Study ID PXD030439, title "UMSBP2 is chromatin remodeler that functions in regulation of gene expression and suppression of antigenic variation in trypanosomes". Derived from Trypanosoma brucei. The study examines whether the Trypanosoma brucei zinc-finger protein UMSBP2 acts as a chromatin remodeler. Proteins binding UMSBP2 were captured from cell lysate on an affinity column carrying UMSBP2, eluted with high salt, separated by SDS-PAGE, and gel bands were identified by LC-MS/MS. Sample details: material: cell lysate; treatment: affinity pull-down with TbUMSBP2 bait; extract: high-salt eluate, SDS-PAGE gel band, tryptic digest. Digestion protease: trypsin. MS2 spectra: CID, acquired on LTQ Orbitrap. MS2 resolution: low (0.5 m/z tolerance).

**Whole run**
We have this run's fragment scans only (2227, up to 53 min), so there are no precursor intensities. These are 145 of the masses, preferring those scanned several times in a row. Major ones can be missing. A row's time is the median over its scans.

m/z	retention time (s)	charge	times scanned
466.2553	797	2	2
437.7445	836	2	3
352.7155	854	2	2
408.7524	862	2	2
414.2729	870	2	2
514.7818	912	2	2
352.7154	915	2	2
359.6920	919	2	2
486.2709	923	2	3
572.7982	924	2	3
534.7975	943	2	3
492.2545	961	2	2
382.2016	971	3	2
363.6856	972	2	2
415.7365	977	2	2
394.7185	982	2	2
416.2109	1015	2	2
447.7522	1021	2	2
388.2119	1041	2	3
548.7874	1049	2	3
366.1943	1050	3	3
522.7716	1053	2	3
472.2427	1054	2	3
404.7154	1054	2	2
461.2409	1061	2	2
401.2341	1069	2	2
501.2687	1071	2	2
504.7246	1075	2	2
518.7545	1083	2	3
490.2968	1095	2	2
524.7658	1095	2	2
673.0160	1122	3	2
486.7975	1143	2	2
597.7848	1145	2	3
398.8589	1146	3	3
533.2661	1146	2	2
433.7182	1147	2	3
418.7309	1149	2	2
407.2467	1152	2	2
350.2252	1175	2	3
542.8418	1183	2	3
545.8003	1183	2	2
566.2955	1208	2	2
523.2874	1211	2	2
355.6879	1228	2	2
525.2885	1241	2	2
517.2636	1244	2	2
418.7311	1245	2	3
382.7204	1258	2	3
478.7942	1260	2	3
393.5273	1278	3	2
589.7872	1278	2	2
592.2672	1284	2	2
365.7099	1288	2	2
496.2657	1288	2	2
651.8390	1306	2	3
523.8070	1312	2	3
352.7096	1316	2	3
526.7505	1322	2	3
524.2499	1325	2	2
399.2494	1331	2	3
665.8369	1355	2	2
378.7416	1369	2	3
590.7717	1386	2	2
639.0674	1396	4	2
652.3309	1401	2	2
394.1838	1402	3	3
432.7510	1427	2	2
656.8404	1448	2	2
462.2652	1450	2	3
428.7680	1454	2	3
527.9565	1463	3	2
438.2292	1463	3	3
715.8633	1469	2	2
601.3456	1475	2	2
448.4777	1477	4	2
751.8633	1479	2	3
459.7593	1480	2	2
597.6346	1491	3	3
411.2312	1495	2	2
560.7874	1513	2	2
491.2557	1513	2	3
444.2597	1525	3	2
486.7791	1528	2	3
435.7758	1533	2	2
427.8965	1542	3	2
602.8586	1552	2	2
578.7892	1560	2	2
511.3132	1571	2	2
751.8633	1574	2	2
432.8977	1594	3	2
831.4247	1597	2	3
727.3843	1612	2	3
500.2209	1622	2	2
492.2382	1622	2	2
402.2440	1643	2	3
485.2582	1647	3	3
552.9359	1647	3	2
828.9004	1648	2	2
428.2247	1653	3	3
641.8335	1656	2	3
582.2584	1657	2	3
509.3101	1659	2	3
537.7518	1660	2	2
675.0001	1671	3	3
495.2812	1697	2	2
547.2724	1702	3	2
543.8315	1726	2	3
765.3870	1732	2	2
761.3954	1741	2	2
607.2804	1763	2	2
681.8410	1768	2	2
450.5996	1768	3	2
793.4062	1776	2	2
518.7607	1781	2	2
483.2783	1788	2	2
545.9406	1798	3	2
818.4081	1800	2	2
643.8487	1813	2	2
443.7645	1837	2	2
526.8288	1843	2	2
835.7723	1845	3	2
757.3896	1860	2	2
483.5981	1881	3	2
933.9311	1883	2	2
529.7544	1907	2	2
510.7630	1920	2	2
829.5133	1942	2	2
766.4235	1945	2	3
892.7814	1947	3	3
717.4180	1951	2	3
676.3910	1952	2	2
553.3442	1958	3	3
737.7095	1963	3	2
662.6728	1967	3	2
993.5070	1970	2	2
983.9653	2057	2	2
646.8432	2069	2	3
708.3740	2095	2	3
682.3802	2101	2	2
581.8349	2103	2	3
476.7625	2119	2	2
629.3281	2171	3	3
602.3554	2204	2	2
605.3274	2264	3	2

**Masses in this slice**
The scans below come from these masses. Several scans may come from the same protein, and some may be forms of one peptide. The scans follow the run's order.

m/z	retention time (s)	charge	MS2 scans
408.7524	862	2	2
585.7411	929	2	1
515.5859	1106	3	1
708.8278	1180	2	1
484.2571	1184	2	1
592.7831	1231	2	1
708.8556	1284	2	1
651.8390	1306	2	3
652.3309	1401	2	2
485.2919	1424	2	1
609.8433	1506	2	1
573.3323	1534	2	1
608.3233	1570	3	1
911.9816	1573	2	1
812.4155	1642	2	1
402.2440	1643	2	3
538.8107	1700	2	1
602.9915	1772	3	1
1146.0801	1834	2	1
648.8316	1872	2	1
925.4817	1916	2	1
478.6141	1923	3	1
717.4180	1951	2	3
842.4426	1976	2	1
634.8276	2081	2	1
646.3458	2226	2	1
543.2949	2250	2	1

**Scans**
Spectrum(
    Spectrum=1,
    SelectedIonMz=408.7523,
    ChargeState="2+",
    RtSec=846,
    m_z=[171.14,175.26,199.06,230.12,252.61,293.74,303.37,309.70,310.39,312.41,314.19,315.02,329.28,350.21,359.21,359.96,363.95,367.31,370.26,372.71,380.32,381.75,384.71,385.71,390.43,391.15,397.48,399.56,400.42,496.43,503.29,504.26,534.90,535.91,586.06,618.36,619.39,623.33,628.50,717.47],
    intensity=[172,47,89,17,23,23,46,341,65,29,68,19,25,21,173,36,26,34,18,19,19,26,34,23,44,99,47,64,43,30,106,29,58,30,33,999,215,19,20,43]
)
Peptide candidates:
- VVDVTKR	almost certain
Peak annotations: 618.36: y5; 309.70: y5^2; 619.39: y5 M+1; 359.21: y6^2; 171.14: a2; 503.29: y4; 199.06: b2; 314.19: b3; 175.26: y1; 303.37: y2; 717.47: y6; 496.43: b5-H2O; 504.26: y4 M+1

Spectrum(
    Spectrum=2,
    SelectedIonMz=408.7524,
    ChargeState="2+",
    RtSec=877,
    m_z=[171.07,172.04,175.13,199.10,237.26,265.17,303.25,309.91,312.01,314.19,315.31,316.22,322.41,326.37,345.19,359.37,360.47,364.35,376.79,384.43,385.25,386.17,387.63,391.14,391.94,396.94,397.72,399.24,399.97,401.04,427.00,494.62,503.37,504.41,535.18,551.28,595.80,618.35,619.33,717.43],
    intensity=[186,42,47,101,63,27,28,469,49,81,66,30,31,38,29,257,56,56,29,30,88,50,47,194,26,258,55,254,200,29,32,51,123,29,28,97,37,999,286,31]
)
Same precursor as scan 1. Shared peaks include that scan's b3, y1, y2, y4, y5, y5^2, y6 and y6^2.
Peptide candidates:
- VVDVTKR	highly likely
Peak annotations: 618.35: y5; 309.91: y5^2; 619.33: y5 M+1; 359.37: y6^2; 399.97: precursor-H2O^2; 171.07: a2; 503.37: y4; 199.10: b2; 385.25: a4; 314.19: b3; 175.13: y1; 717.43: y6; 504.41: y4 M+1; 303.25: y2

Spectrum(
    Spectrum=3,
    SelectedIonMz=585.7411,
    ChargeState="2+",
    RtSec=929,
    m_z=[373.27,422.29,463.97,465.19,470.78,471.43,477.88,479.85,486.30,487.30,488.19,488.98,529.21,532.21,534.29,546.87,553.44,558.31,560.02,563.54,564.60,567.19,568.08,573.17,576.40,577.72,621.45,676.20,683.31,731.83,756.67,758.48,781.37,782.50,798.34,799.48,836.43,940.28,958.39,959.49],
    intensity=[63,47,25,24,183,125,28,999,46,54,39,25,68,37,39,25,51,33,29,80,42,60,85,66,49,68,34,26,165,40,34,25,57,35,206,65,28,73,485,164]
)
Peptide candidates:
- LVC[+57.0215]DTC[+57.0215]SC[+57.0215]R	almost certain
Peak annotations: 479.85: y7^2; 958.39: y7; 798.34: y6; 470.78: y7-H2O^2; 683.31: y5; 959.49: y7 M+1; 940.28: y7-H2O; 529.21: y8^2; 799.48: y6 M+1; 373.27: b3; 781.37: y6-NH3; 422.29: y3; 782.50: y6-NH3 M+1; 836.43: b7

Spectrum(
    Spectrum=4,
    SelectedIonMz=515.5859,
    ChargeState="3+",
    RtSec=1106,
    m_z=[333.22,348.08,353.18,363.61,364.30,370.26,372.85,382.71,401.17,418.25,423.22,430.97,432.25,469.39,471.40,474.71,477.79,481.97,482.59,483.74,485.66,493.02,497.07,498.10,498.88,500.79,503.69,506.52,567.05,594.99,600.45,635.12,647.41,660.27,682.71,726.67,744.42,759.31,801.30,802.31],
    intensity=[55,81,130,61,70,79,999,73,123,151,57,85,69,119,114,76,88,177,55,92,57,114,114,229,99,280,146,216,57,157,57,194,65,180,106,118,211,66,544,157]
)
Peptide candidates:
- KLQVC[+57.0215]GDPDGEGAAK	highly likely
Peak annotations: 372.85: y8^2; 801.30: b7; 744.42: y8; 802.31: b7 M+1; 353.18: b3-NH3; 401.17: b7^2; 469.39: b4; 370.26: b3; 647.41: y7; 600.45: b11^2

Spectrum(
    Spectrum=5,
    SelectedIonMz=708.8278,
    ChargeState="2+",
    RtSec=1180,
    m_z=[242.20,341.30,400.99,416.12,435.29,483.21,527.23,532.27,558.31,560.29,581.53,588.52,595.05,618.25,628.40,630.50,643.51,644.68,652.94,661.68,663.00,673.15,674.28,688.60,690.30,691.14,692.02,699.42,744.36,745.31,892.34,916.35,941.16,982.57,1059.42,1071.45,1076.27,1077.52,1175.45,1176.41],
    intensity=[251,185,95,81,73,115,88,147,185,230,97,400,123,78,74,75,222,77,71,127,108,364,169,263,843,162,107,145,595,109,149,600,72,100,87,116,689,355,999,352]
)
Compared with scan 4, the neutral mass is about 128.09 Da lighter. Shared peaks include scan 4's y8. Shifted by that mass: that scan's b3 to 242.20 (b2 here), b4 to 341.30 (b3 here), b7 to 673.15 (b6 here).
Peptide candidates:
- LQVC[+57.0215]GDPDGEGAAK	almost certain
Peak annotations: 1175.45: y12; 1076.27: y11; 916.35: y10; 744.36: y8; 588.52: y12^2; 673.15: b6; 1176.41: y12 M+1; 242.20: b2; 643.51: y13-H2O^2; 558.31: b5; 341.30: b3; 674.28: b6 M+1; 532.27: y6; 1071.45: b10; 483.21: b4-H2O; 745.31: y8 M+1; 1059.42: y11-NH3

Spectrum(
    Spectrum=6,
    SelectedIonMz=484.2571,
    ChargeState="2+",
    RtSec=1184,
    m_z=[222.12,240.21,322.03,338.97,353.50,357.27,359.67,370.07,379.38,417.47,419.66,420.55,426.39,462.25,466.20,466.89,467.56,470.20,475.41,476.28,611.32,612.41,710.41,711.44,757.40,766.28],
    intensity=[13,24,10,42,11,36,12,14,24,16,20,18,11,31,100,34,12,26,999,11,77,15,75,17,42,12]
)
Peptide candidates:
- EKVMGTFR	highly likely
Peak annotations: 475.41: precursor-H2O^2; 611.32: y5; 710.41: y6; 357.27: b3; 462.25: y4-H2O; 470.20: b4-H2O; 240.21: b2-H2O; 711.44: y6 M+1; 612.41: y5 M+1

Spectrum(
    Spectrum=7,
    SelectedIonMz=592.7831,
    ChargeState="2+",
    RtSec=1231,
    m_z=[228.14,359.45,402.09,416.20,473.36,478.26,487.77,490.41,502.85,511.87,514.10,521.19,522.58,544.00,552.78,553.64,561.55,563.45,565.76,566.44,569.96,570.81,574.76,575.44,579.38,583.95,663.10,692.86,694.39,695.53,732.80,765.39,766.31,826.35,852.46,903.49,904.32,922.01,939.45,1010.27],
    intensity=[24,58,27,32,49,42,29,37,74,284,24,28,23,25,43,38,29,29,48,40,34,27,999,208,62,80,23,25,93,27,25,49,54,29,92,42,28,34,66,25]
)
Peptide candidates:
- GSTSSADGYLAR	almost certain
Peak annotations: 511.87: y10-H2O^2; 694.39: y6; 852.46: y8; 583.95: precursor-H2O^2; 579.38: y5; 765.39: y7; 473.36: b6-H2O; 826.35: b9; 695.53: y6 M+1

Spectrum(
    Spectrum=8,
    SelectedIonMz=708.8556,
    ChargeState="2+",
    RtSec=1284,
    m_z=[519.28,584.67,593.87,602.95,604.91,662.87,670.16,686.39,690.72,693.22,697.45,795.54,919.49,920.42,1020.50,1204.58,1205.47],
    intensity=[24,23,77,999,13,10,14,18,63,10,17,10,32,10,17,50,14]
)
Peptide candidates:
- VLPSTGEDVTEGGR	highly likely
Peak annotations: 602.95: y12^2; 593.87: y12-H2O^2; 1204.58: y12; 919.49: y9; 519.28: y5; 1205.47: y12 M+1; 920.42: y9 M+1

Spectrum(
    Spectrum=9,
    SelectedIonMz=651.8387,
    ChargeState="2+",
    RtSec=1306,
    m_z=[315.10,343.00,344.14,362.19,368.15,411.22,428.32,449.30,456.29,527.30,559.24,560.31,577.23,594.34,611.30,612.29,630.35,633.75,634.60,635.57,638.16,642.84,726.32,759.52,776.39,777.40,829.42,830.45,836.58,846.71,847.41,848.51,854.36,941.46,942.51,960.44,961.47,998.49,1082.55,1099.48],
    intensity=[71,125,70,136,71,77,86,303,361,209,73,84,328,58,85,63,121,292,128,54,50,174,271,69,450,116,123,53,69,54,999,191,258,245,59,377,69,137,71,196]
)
Peptide candidates:
- GGDIIAQAQSGTGK	almost certain
Peak annotations: 847.41: y9; 776.39: y8; 960.44: y10; 456.29: b5; 577.23: y6; 449.30: y5; 726.32: b8; 854.36: b9; 941.46: b10; 527.30: b6; 1099.48: b12; 848.51: y9 M+1; 642.84: precursor-H2O^2; 998.49: b11; 362.19: y4; 343.00: b4; 829.42: y9-H2O; 630.35: y7-H2O; 777.40: y8 M+1; 428.32: a5; 560.31: y6-NH3; 559.24: y6-H2O; 315.10: a4; 1082.55: b12-NH3; 961.47: y10 M+1; 638.16: b7-NH3

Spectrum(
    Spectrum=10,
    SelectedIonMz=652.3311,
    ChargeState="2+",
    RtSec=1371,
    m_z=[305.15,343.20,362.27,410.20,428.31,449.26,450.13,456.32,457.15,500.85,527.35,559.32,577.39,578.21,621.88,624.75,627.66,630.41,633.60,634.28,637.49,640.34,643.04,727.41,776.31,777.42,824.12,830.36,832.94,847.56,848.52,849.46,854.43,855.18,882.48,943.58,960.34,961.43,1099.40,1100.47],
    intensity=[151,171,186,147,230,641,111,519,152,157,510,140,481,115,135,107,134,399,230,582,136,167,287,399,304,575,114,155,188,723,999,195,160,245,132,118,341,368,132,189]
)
Relative to scan 9, the neutral mass is about 0.98 Da heavier. Recurring here: scan 9's b4, b5, b6, y4, y5 and y6.
Peptide candidates:
- GGDIIAQ[+0.9840]AQSGTGK	highly likely
Peak annotations: 848.52: y9; 449.26: y5; 777.42: y8; 456.32: b5; 527.35: b6; 577.39: y6; 727.41: b8; 961.43: y10; 428.31: a5; 849.46: y9 M+1; 1100.47: b12; 362.27: y4; 343.20: b4; 457.15: b5 M+1; 305.15: y3; 559.32: y6-H2O; 943.58: y10-H2O; 578.21: y6 M+1; 450.13: y5 M+1

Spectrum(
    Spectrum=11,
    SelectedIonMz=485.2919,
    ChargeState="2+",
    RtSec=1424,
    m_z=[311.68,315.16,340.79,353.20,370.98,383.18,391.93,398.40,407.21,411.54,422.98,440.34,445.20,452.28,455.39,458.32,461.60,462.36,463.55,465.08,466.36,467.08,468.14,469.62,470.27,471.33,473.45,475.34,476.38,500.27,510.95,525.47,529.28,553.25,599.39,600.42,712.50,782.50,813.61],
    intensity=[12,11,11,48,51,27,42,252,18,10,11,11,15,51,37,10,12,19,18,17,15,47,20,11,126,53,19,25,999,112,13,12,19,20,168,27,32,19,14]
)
Peptide candidates:
- VGTIVPVER	more likely than not
Peak annotations: 476.38: precursor-H2O^2; 398.40: y7-H2O^2; 599.39: y5; 470.27: b5; 500.27: y4; 471.33: b5 M+1; 452.28: b5-H2O; 353.20: b4-H2O; 712.50: y6; 600.42: y5 M+1

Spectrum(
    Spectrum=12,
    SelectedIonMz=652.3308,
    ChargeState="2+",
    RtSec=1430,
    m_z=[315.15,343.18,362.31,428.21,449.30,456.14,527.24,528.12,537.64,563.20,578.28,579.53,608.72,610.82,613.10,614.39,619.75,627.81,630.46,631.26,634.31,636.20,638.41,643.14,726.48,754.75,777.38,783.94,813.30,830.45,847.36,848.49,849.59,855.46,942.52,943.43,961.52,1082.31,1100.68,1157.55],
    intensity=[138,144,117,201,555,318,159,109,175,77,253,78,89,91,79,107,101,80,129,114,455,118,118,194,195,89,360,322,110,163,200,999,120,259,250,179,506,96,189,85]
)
The same precursor as scan 10. A modification may sit on another residue here, which would move the fragments between the two sites. The peaks in common include scan 10's b5, b6, b12, y4, y5, y8, y9 and y10.
Peptide candidates:
- GGDIIAQAQ[+0.9840]SGTGK	almost certain
Peak annotations: 848.49: y9; 449.30: y5; 961.52: y10; 777.38: y8; 456.14: b5; 855.46: b9; 578.28: y6; 942.52: b10; 428.21: a5; 726.48: b8; 1100.68: b12; 943.43: b10 M+1; 830.45: y9-H2O; 527.24: b6; 343.18: b4; 315.15: a4; 849.59: y9 M+1; 638.41: b7-NH3; 362.31: y4; 1157.55: b13

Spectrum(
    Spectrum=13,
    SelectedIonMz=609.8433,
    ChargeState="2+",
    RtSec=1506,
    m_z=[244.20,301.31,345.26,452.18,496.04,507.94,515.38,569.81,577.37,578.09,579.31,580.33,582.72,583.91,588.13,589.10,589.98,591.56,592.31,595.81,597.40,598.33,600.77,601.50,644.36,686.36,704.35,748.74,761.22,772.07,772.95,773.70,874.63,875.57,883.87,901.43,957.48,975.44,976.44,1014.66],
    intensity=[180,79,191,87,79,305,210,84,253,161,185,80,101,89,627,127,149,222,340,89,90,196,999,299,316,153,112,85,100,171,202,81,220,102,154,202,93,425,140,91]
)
Peptide candidates:
- GFLEKEGITPK	almost certain
Peak annotations: 600.77: precursor-H2O^2; 975.44: b9; 644.36: y6; 507.94: y9^2; 874.63: b8; 515.38: y5; 901.43: y8; 345.26: y3; 244.20: y2; 686.36: b6-H2O; 976.44: b9 M+1; 704.35: b6; 875.57: b8 M+1; 761.22: b7; 957.48: b9-H2O; 1014.66: y9; 301.31: b3-NH3

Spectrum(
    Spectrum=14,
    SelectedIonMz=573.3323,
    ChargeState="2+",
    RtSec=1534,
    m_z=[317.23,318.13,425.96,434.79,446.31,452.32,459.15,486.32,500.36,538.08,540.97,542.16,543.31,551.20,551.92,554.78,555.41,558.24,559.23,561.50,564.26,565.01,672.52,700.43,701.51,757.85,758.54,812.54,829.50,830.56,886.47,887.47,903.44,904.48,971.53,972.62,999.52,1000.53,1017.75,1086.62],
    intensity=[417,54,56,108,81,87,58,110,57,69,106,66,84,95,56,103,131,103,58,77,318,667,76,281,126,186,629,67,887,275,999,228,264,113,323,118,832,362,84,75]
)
Peptide candidates:
- RESLTLEGIK	almost certain
Peak annotations: 886.47: b8; 829.50: b7; 999.52: b9; 317.23: y3; 1000.53: b9 M+1; 564.26: precursor-H2O^2; 700.43: b6; 830.56: b7 M+1; 887.47: b8 M+1; 701.51: b6 M+1; 486.32: b4; 446.31: y4; 672.52: a6; 812.54: b7-NH3; 500.36: b9^2

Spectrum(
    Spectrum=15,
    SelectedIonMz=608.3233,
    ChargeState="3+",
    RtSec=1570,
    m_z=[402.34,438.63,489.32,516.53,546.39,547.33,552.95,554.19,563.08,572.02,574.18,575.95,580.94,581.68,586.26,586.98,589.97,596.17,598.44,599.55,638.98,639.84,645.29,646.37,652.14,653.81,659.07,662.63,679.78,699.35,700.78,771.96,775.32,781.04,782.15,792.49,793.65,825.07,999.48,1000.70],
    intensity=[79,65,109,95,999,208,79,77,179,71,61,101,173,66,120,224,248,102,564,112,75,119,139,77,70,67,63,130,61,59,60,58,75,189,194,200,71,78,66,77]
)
Peptide candidates:
- AKIDAVTGQM[+15.9949]FVGSQVR	almost certain
Peak annotations: 546.39: y5; 598.44: b6; 589.97: b11^2; 547.33: y5 M+1; 792.49: y7; 563.08: y10^2; 580.94: b11-H2O^2; 645.29: y6; 599.55: b6 M+1; 489.32: y4; 516.53: b10^2; 402.34: y3; 825.07: b16^2; 646.37: y6 M+1; 793.65: y7 M+1; 699.35: b7

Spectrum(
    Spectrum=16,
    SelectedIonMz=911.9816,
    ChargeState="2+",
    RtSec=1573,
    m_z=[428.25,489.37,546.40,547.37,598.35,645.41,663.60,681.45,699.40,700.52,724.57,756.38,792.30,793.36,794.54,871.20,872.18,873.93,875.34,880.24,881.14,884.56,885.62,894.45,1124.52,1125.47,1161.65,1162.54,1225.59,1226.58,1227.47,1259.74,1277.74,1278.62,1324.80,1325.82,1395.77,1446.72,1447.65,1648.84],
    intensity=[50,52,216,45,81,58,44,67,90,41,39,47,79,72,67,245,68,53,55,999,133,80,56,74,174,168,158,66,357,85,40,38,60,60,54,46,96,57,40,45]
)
The same neutral mass as scan 15, in a different charge state and at about the same time. Recurring here: that scan's b6, b7, y4, y5 and y6.
Peptide candidates:
- AKIDAVTGQM[+15.9949]FVGSQVR	almost certain
Peak annotations: 1225.59: y11; 546.40: y5; 1124.52: y10; 1161.65: b11-NH3; 1395.77: y13; 699.40: b7; 1226.58: y11 M+1; 598.35: b6; 884.56: b9; 681.45: b7-H2O; 1162.54: b11-NH3 M+1; 1278.62: b12 M+1; 1277.74: b12; 645.41: y6; 885.62: b9 M+1; 1324.80: y12; 489.37: y4; 428.25: b4; 756.38: b8; 1325.82: y12 M+1; 1648.84: b16; 547.37: y5 M+1; 700.52: b7 M+1; 1259.74: b12-H2O

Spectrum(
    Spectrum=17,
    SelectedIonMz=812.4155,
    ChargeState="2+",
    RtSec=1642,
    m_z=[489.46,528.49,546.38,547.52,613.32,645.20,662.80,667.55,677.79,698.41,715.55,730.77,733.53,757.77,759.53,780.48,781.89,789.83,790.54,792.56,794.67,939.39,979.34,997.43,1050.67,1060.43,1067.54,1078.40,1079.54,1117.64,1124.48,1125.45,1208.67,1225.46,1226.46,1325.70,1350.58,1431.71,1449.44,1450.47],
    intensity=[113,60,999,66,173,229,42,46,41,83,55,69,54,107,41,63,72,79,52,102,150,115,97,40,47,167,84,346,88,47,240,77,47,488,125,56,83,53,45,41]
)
Against scan 15, this peptide measures about 199.13 Da lighter. Shared peaks include that scan's y4, y5, y6 and y7.
Peptide candidates:
- IDAVTGQM[+15.9949]FVGSQVR	almost certain
Peak annotations: 546.38: y5; 1225.46: y11; 1078.40: b10; 1124.48: y10; 645.20: y6; 613.32: y11^2; 1060.43: b10-H2O; 1226.46: y11 M+1; 939.39: y8; 489.46: y4; 792.56: y7; 979.34: b9; 1079.54: b10 M+1; 1067.54: y9; 698.41: y13^2; 1350.58: b13; 1125.45: y10 M+1; 547.52: y5 M+1; 1431.71: b14-H2O; 1117.64: b11-H2O; 662.80: y12^2

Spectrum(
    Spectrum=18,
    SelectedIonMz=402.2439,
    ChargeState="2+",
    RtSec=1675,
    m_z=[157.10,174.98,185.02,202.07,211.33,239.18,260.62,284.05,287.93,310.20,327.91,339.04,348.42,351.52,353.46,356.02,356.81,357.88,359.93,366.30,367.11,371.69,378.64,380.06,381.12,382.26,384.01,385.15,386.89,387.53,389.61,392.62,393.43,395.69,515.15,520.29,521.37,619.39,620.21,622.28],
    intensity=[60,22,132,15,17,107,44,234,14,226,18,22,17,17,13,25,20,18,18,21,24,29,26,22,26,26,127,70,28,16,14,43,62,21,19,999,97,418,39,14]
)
Peptide candidates:
- AIVPFTR	almost certain
Peak annotations: 520.29: y4; 619.39: y5; 284.05: b3; 310.20: y5^2; 185.02: b2; 521.37: y4 M+1; 260.62: y4^2; 620.21: y5 M+1; 381.12: b4; 174.98: y1

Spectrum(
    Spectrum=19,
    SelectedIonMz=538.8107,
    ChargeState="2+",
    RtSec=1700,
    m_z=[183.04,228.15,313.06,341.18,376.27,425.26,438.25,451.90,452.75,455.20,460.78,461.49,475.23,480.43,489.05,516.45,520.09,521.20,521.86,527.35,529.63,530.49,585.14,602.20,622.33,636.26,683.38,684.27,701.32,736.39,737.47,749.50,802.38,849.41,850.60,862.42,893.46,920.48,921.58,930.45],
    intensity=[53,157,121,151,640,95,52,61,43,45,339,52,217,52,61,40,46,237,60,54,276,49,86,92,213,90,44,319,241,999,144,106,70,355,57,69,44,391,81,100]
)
Peptide candidates:
- GVAINFVTQK	almost certain
Peak annotations: 736.39: y6; 376.27: y3; 920.48: y8; 849.41: y7; 460.78: y8^2; 529.63: precursor-H2O^2; 701.32: b7; 475.23: y4; 622.33: y5; 228.15: b3; 341.18: b4; 737.47: y6 M+1; 930.45: b9; 425.26: y7^2; 602.20: b6; 921.58: y8 M+1; 802.38: b8; 451.90: y8-H2O^2; 850.60: y7 M+1; 438.25: b5-NH3; 455.20: b5; 683.38: b7-H2O

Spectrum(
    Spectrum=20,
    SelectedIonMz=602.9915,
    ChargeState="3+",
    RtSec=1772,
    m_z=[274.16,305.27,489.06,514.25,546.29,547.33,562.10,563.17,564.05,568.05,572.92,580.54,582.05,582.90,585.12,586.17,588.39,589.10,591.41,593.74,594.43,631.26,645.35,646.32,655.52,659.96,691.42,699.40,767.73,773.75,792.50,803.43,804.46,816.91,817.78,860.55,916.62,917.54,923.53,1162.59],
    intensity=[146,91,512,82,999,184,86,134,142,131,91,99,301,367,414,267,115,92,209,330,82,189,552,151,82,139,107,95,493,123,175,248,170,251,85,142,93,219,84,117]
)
Against scan 15, the neutral mass is about 16.00 Da lighter. Recurring here: that scan's b7, y5, y6 and y7. Shifted by that mass, divided by the ion's charge: that scan's b11^2 to 582.05, b16^2 to 816.91.
Peptide candidates:
- AKIDAVTGQMFVGSQVR	almost certain
Peak annotations: 546.29: y5; 645.35: y6; 767.73: b15^2; 582.05: b11^2; 816.91: b16^2; 631.26: b12^2; 547.33: y5 M+1; 792.50: y7; 646.32: y6 M+1; 274.16: y2; 659.96: b13^2; 1162.59: b11; 699.40: b7; 572.92: b11-H2O^2; 923.53: y8

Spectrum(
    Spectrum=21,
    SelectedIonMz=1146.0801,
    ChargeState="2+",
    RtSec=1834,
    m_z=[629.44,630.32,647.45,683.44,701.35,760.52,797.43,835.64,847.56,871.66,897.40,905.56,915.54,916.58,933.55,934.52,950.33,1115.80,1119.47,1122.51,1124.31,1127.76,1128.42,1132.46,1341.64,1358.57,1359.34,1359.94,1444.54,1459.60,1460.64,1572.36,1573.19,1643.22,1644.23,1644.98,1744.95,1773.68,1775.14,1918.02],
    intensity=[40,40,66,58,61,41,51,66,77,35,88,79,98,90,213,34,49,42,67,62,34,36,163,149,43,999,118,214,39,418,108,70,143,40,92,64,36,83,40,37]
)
Peptide candidates:
- FVQATTALTPEGEVSLEQENK	almost certain
Peak annotations: 1358.57: y12; 1459.60: y13; 933.55: b9; 1132.46: y10; 1460.64: y13 M+1; 915.54: b9-H2O; 1773.68: b17; 905.56: a9; 847.56: y7; 647.45: y5; 701.35: b7-H2O; 1341.64: y12-NH3; 760.52: y6; 629.44: y5-H2O; 1444.54: b14; 1744.95: y16; 934.52: b9 M+1

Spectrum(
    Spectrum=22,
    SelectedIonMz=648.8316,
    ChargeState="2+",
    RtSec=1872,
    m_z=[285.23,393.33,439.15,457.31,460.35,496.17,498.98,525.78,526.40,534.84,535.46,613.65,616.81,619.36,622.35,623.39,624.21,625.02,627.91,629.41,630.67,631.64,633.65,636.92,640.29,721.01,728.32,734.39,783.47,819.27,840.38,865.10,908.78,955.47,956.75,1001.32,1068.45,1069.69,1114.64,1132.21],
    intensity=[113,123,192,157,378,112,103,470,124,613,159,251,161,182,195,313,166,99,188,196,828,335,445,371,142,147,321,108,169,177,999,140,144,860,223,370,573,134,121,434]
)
Peptide candidates:
- EVLDGC[+57.0215]YSILK	almost certain
Peak annotations: 840.38: y7; 955.47: y8; 534.84: y9^2; 1068.45: y9; 460.35: y4; 623.39: y5; 439.15: b4-H2O; 819.27: b7-H2O; 783.47: y6; 624.21: y5 M+1; 457.31: b4; 496.17: b5-H2O

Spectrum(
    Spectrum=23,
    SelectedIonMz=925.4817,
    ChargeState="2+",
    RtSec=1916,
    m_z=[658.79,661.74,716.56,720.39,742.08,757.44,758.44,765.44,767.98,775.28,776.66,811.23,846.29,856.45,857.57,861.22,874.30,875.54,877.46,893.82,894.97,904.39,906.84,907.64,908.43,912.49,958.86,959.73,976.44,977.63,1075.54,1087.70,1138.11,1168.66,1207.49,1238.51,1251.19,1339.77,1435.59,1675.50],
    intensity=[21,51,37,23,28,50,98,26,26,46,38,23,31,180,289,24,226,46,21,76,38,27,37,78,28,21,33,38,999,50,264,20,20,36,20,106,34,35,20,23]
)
Peptide candidates:
- LALVNTYVPNSGM[+15.9949]DLAR	highly likely
Peak annotations: 976.44: y9; 857.57: b8-NH3; 1075.54: y10; 874.30: b8; 856.45: b8-H2O; 1238.51: y11; 758.44: b7-NH3; 757.44: b7-H2O; 977.63: y9 M+1; 775.28: b7; 1339.77: y12; 765.44: y7; 861.22: y8-H2O; 1435.59: y13-H2O

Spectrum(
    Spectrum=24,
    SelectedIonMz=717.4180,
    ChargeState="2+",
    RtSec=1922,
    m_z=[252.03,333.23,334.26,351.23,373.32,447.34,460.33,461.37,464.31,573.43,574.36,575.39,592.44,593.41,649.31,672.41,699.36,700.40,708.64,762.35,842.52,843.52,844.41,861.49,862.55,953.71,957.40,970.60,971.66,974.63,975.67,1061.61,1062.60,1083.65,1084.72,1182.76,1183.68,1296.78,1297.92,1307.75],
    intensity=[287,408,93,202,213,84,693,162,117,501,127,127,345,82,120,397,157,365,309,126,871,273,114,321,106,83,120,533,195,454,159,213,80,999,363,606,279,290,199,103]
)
Peptide candidates:
- HNVLQGLVLSPTR	almost certain
Peak annotations: 1083.65: y10; 842.52: y8; 460.33: y4; 1182.76: y11; 970.60: y9; 573.43: y5; 974.63: b9; 333.23: b3-H2O; 672.41: y6; 1084.72: y10 M+1; 592.44: b5; 861.49: b8; 708.64: precursor-H2O^2; 1296.78: y12; 252.03: b2; 1183.68: y11 M+1; 1061.61: b10; 373.32: y3; 351.23: b3; 1297.92: y12 M+1; 971.66: y9 M+1; 461.37: y4 M+1; 975.67: b9 M+1; 762.35: b7; 649.31: b6; 464.31: b4; 862.55: b8 M+1; 447.34: b4-NH3; 593.41: b5 M+1; 1062.60: b10 M+1

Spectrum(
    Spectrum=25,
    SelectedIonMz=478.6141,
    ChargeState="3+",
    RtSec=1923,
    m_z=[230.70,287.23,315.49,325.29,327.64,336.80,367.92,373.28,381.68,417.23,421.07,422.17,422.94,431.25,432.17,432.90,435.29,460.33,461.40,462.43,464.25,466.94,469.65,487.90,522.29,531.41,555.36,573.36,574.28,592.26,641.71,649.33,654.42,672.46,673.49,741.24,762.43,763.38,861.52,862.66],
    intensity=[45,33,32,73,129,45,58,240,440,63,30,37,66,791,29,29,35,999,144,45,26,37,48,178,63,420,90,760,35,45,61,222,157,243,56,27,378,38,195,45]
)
Same neutral mass as scan 24, in a different charge state and at about the same time. Recurring here: that scan's b5, b6, b7, b8, y3, y4, y5 and y6.
Peptide candidates:
- HNVLQGLVLSPTR	almost certain
Peak annotations: 460.33: y4; 431.25: b8^2; 573.36: y5; 381.68: b7^2; 531.41: b10^2; 762.43: b7; 672.46: y6; 373.28: y3; 649.33: b6; 861.52: b8; 487.90: b9^2; 654.42: y6-H2O; 461.40: y4 M+1; 327.64: y6-H2O^2; 555.36: y5-H2O; 325.29: b6^2; 673.49: y6 M+1; 336.80: y6^2; 862.66: b8 M+1; 592.26: b5; 230.70: y4^2; 763.38: b7 M+1; 287.23: y5^2; 464.25: b4

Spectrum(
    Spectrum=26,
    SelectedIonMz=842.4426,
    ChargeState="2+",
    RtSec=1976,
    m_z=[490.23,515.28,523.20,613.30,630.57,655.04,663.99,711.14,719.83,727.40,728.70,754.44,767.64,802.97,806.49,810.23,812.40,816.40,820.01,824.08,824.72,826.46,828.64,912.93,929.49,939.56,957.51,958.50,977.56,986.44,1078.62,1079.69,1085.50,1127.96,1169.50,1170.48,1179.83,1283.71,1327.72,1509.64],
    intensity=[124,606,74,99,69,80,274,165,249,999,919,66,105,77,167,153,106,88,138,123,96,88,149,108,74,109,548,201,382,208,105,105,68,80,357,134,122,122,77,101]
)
Peptide candidates:
- LDEFTTHLPDIVQR	almost certain
Peak annotations: 727.40: y6; 728.70: y12^2; 515.28: y4; 957.51: b8; 977.56: y8; 1169.50: b10; 663.99: y11^2; 958.50: b8 M+1; 1170.48: b10 M+1; 1179.83: y10; 1078.62: y9; 1509.64: b13; 613.30: y5-NH3; 826.46: b7-H2O; 816.40: a7; 655.04: y11-H2O^2; 929.49: a8

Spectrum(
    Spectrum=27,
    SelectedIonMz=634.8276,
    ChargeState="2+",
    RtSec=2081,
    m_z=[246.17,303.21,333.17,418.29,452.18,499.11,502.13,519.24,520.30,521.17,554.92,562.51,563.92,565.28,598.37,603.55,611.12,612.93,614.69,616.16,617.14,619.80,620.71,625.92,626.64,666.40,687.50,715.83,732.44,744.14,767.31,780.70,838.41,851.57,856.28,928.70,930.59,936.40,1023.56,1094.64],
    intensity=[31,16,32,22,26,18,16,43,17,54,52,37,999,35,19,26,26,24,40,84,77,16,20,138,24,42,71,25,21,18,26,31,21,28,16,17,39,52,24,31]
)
Peptide candidates:
- AAPVYTFWSAR	almost certain
Peak annotations: 563.92: y9^2; 625.92: precursor-H2O^2; 936.40: b8; 519.24: y4; 666.40: y5; 930.59: y7; 333.17: y3; 246.17: y2; 1094.64: b10; 603.55: b6; 767.31: y6; 1023.56: b9; 732.44: b7-H2O; 520.30: y4 M+1

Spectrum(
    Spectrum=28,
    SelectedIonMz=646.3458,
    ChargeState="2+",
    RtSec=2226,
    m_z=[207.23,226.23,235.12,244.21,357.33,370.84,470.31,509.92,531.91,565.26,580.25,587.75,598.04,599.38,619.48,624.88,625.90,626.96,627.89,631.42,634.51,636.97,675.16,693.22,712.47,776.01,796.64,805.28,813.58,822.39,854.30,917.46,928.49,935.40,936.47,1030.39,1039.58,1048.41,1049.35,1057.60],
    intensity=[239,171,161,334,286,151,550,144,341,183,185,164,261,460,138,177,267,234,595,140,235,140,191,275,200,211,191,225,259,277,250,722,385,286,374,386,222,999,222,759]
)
Peptide candidates:
- SFEDTLELLPK	almost certain
Peak annotations: 1048.41: b9; 1057.60: y9; 917.46: b8-H2O; 470.31: y4; 599.38: y5; 928.49: y8; 244.21: y2; 935.40: b8; 357.33: y3; 822.39: b7; 693.22: b6; 813.58: y7; 207.23: a2; 1039.58: y9-H2O; 1049.35: b9 M+1; 712.47: y6; 580.25: b5; 226.23: y2-H2O; 235.12: b2

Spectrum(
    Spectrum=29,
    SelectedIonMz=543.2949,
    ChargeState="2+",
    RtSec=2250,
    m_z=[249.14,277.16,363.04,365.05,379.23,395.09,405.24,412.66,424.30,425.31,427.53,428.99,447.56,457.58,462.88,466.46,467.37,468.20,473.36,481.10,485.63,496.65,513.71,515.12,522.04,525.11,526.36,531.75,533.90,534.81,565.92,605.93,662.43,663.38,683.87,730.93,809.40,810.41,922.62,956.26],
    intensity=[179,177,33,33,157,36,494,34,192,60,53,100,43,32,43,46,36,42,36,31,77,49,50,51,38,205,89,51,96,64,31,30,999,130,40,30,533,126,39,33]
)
Peptide candidates:
- YLFPVFSGR	almost certain
Peak annotations: 662.43: y6; 809.40: y7; 405.24: y7^2; 424.30: b3; 249.14: a2; 277.16: b2; 663.38: y6 M+1; 810.41: y7 M+1; 425.31: b3 M+1; 922.62: y8

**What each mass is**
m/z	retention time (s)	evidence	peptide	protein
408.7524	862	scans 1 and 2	VVDVTKR	Tb09.160.3270
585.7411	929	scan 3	LVC[+57.0215]DTC[+57.0215]SC[+57.0215]R	Eukaryotic translation initiation factor 3 subunit E (Q383C1)
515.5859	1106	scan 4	KLQVC[+57.0215]GDPDGEGAAK	Flagellar calcium-binding protein TB-44A (Q26678)
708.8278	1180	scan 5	LQVC[+57.0215]GDPDGEGAAK	Flagellar calcium-binding protein TB-44A (Q26678)
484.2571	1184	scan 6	EKVMGTFR	Tb09.160.3270
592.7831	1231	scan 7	GSTSSADGYLAR	Tb07.22O10.270
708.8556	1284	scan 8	VLPSTGEDVTEGGR	Tb07.22O10.270
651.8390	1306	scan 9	GGDIIAQAQSGTGK	Tb09.160.3270
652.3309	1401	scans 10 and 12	GGDIIAQAQ[+0.9840]SGTGK	Tb09.160.3270
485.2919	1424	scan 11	VGTIVPVER (uncertain)	Tb07.22O10.270, if the peptide is right
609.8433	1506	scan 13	GFLEKEGITPK	Eukaryotic translation initiation factor 3 subunit E (Q383C1)
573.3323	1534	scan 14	RESLTLEGIK	Tb09.160.3270
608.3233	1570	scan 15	AKIDAVTGQM[+15.9949]FVGSQVR	Eukaryotic translation initiation factor 3 subunit E (Q383C1)
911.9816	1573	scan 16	AKIDAVTGQM[+15.9949]FVGSQVR	Eukaryotic translation initiation factor 3 subunit E (Q383C1)
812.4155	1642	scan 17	IDAVTGQM[+15.9949]FVGSQVR	Eukaryotic translation initiation factor 3 subunit E (Q383C1)
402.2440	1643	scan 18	AIVPFTR	Tb09.160.3270
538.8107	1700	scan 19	GVAINFVTQK	Tb09.160.3270
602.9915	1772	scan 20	AKIDAVTGQMFVGSQVR	Eukaryotic translation initiation factor 3 subunit E (Q383C1)
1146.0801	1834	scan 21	FVQATTALTPEGEVSLEQENK	Eukaryotic translation initiation factor 3 subunit E (Q383C1)
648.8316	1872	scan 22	EVLDGC[+57.0215]YSILK	Flagellar calcium-binding protein TB-44A (Q26678) (or a close relative)
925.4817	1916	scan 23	LALVNTYVPNSGM[+15.9949]DLAR	Tb08.26E13.110
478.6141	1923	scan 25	HNVLQGLVLSPTR	Tb09.160.3270
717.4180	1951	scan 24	HNVLQGLVLSPTR	Tb09.160.3270
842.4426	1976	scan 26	LDEFTTHLPDIVQR	Flagellar calcium-binding protein TB-44A (Q26678) (or a close relative)
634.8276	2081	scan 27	AAPVYTFWSAR	Tb08.26E13.110
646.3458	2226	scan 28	SFEDTLELLPK	Eukaryotic translation initiation factor 3 subunit E (Q383C1)
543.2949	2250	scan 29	YLFPVFSGR	Tb07.22O10.270

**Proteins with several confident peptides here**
- Scans 1, 2, 6, 9, 10, 12, 14, 18, 19, 24 and 25: 7 peptides of Probable eukaryotic initiation factor 4A (Tb09.160.3270, Q38F76). These scans cover residues 56-76, 92-104, 159-165, 235-244, 308-315 and 366-375 of its 404 residues.
- Scans 3, 13, 15, 16, 17, 20, 21 and 28: 6 peptides of Eukaryotic translation initiation factor 3 subunit E (Tb11.01.3420, Q383C1). These scans cover residues 37-57, 104-114, 160-168, 301-311 and 379-395 of its 413 residues.
- Scans 4, 5, 22 and 26: 4 peptides of Flagellar calcium-binding protein TB-44A (Q26678). These scans cover residues 72-96 and 200-214 of its 407 residues. 2 of the peptides could also come from a close relative.
- Scans 7, 8 and 29: 3 peptides of DNA primase (Tb07.22O10.270, Q57XP3). These scans cover residues 50-75 and 185-193 of its 421 residues. Scan 11 may belong here too.
- Scans 23 and 27: 2 peptides of DNA-(apurinic or apyrimidinic site) endonuclease (Tb08.26E13.110, Q57X31). These scans cover residues 222-238 and 338-348 of its 396 residues.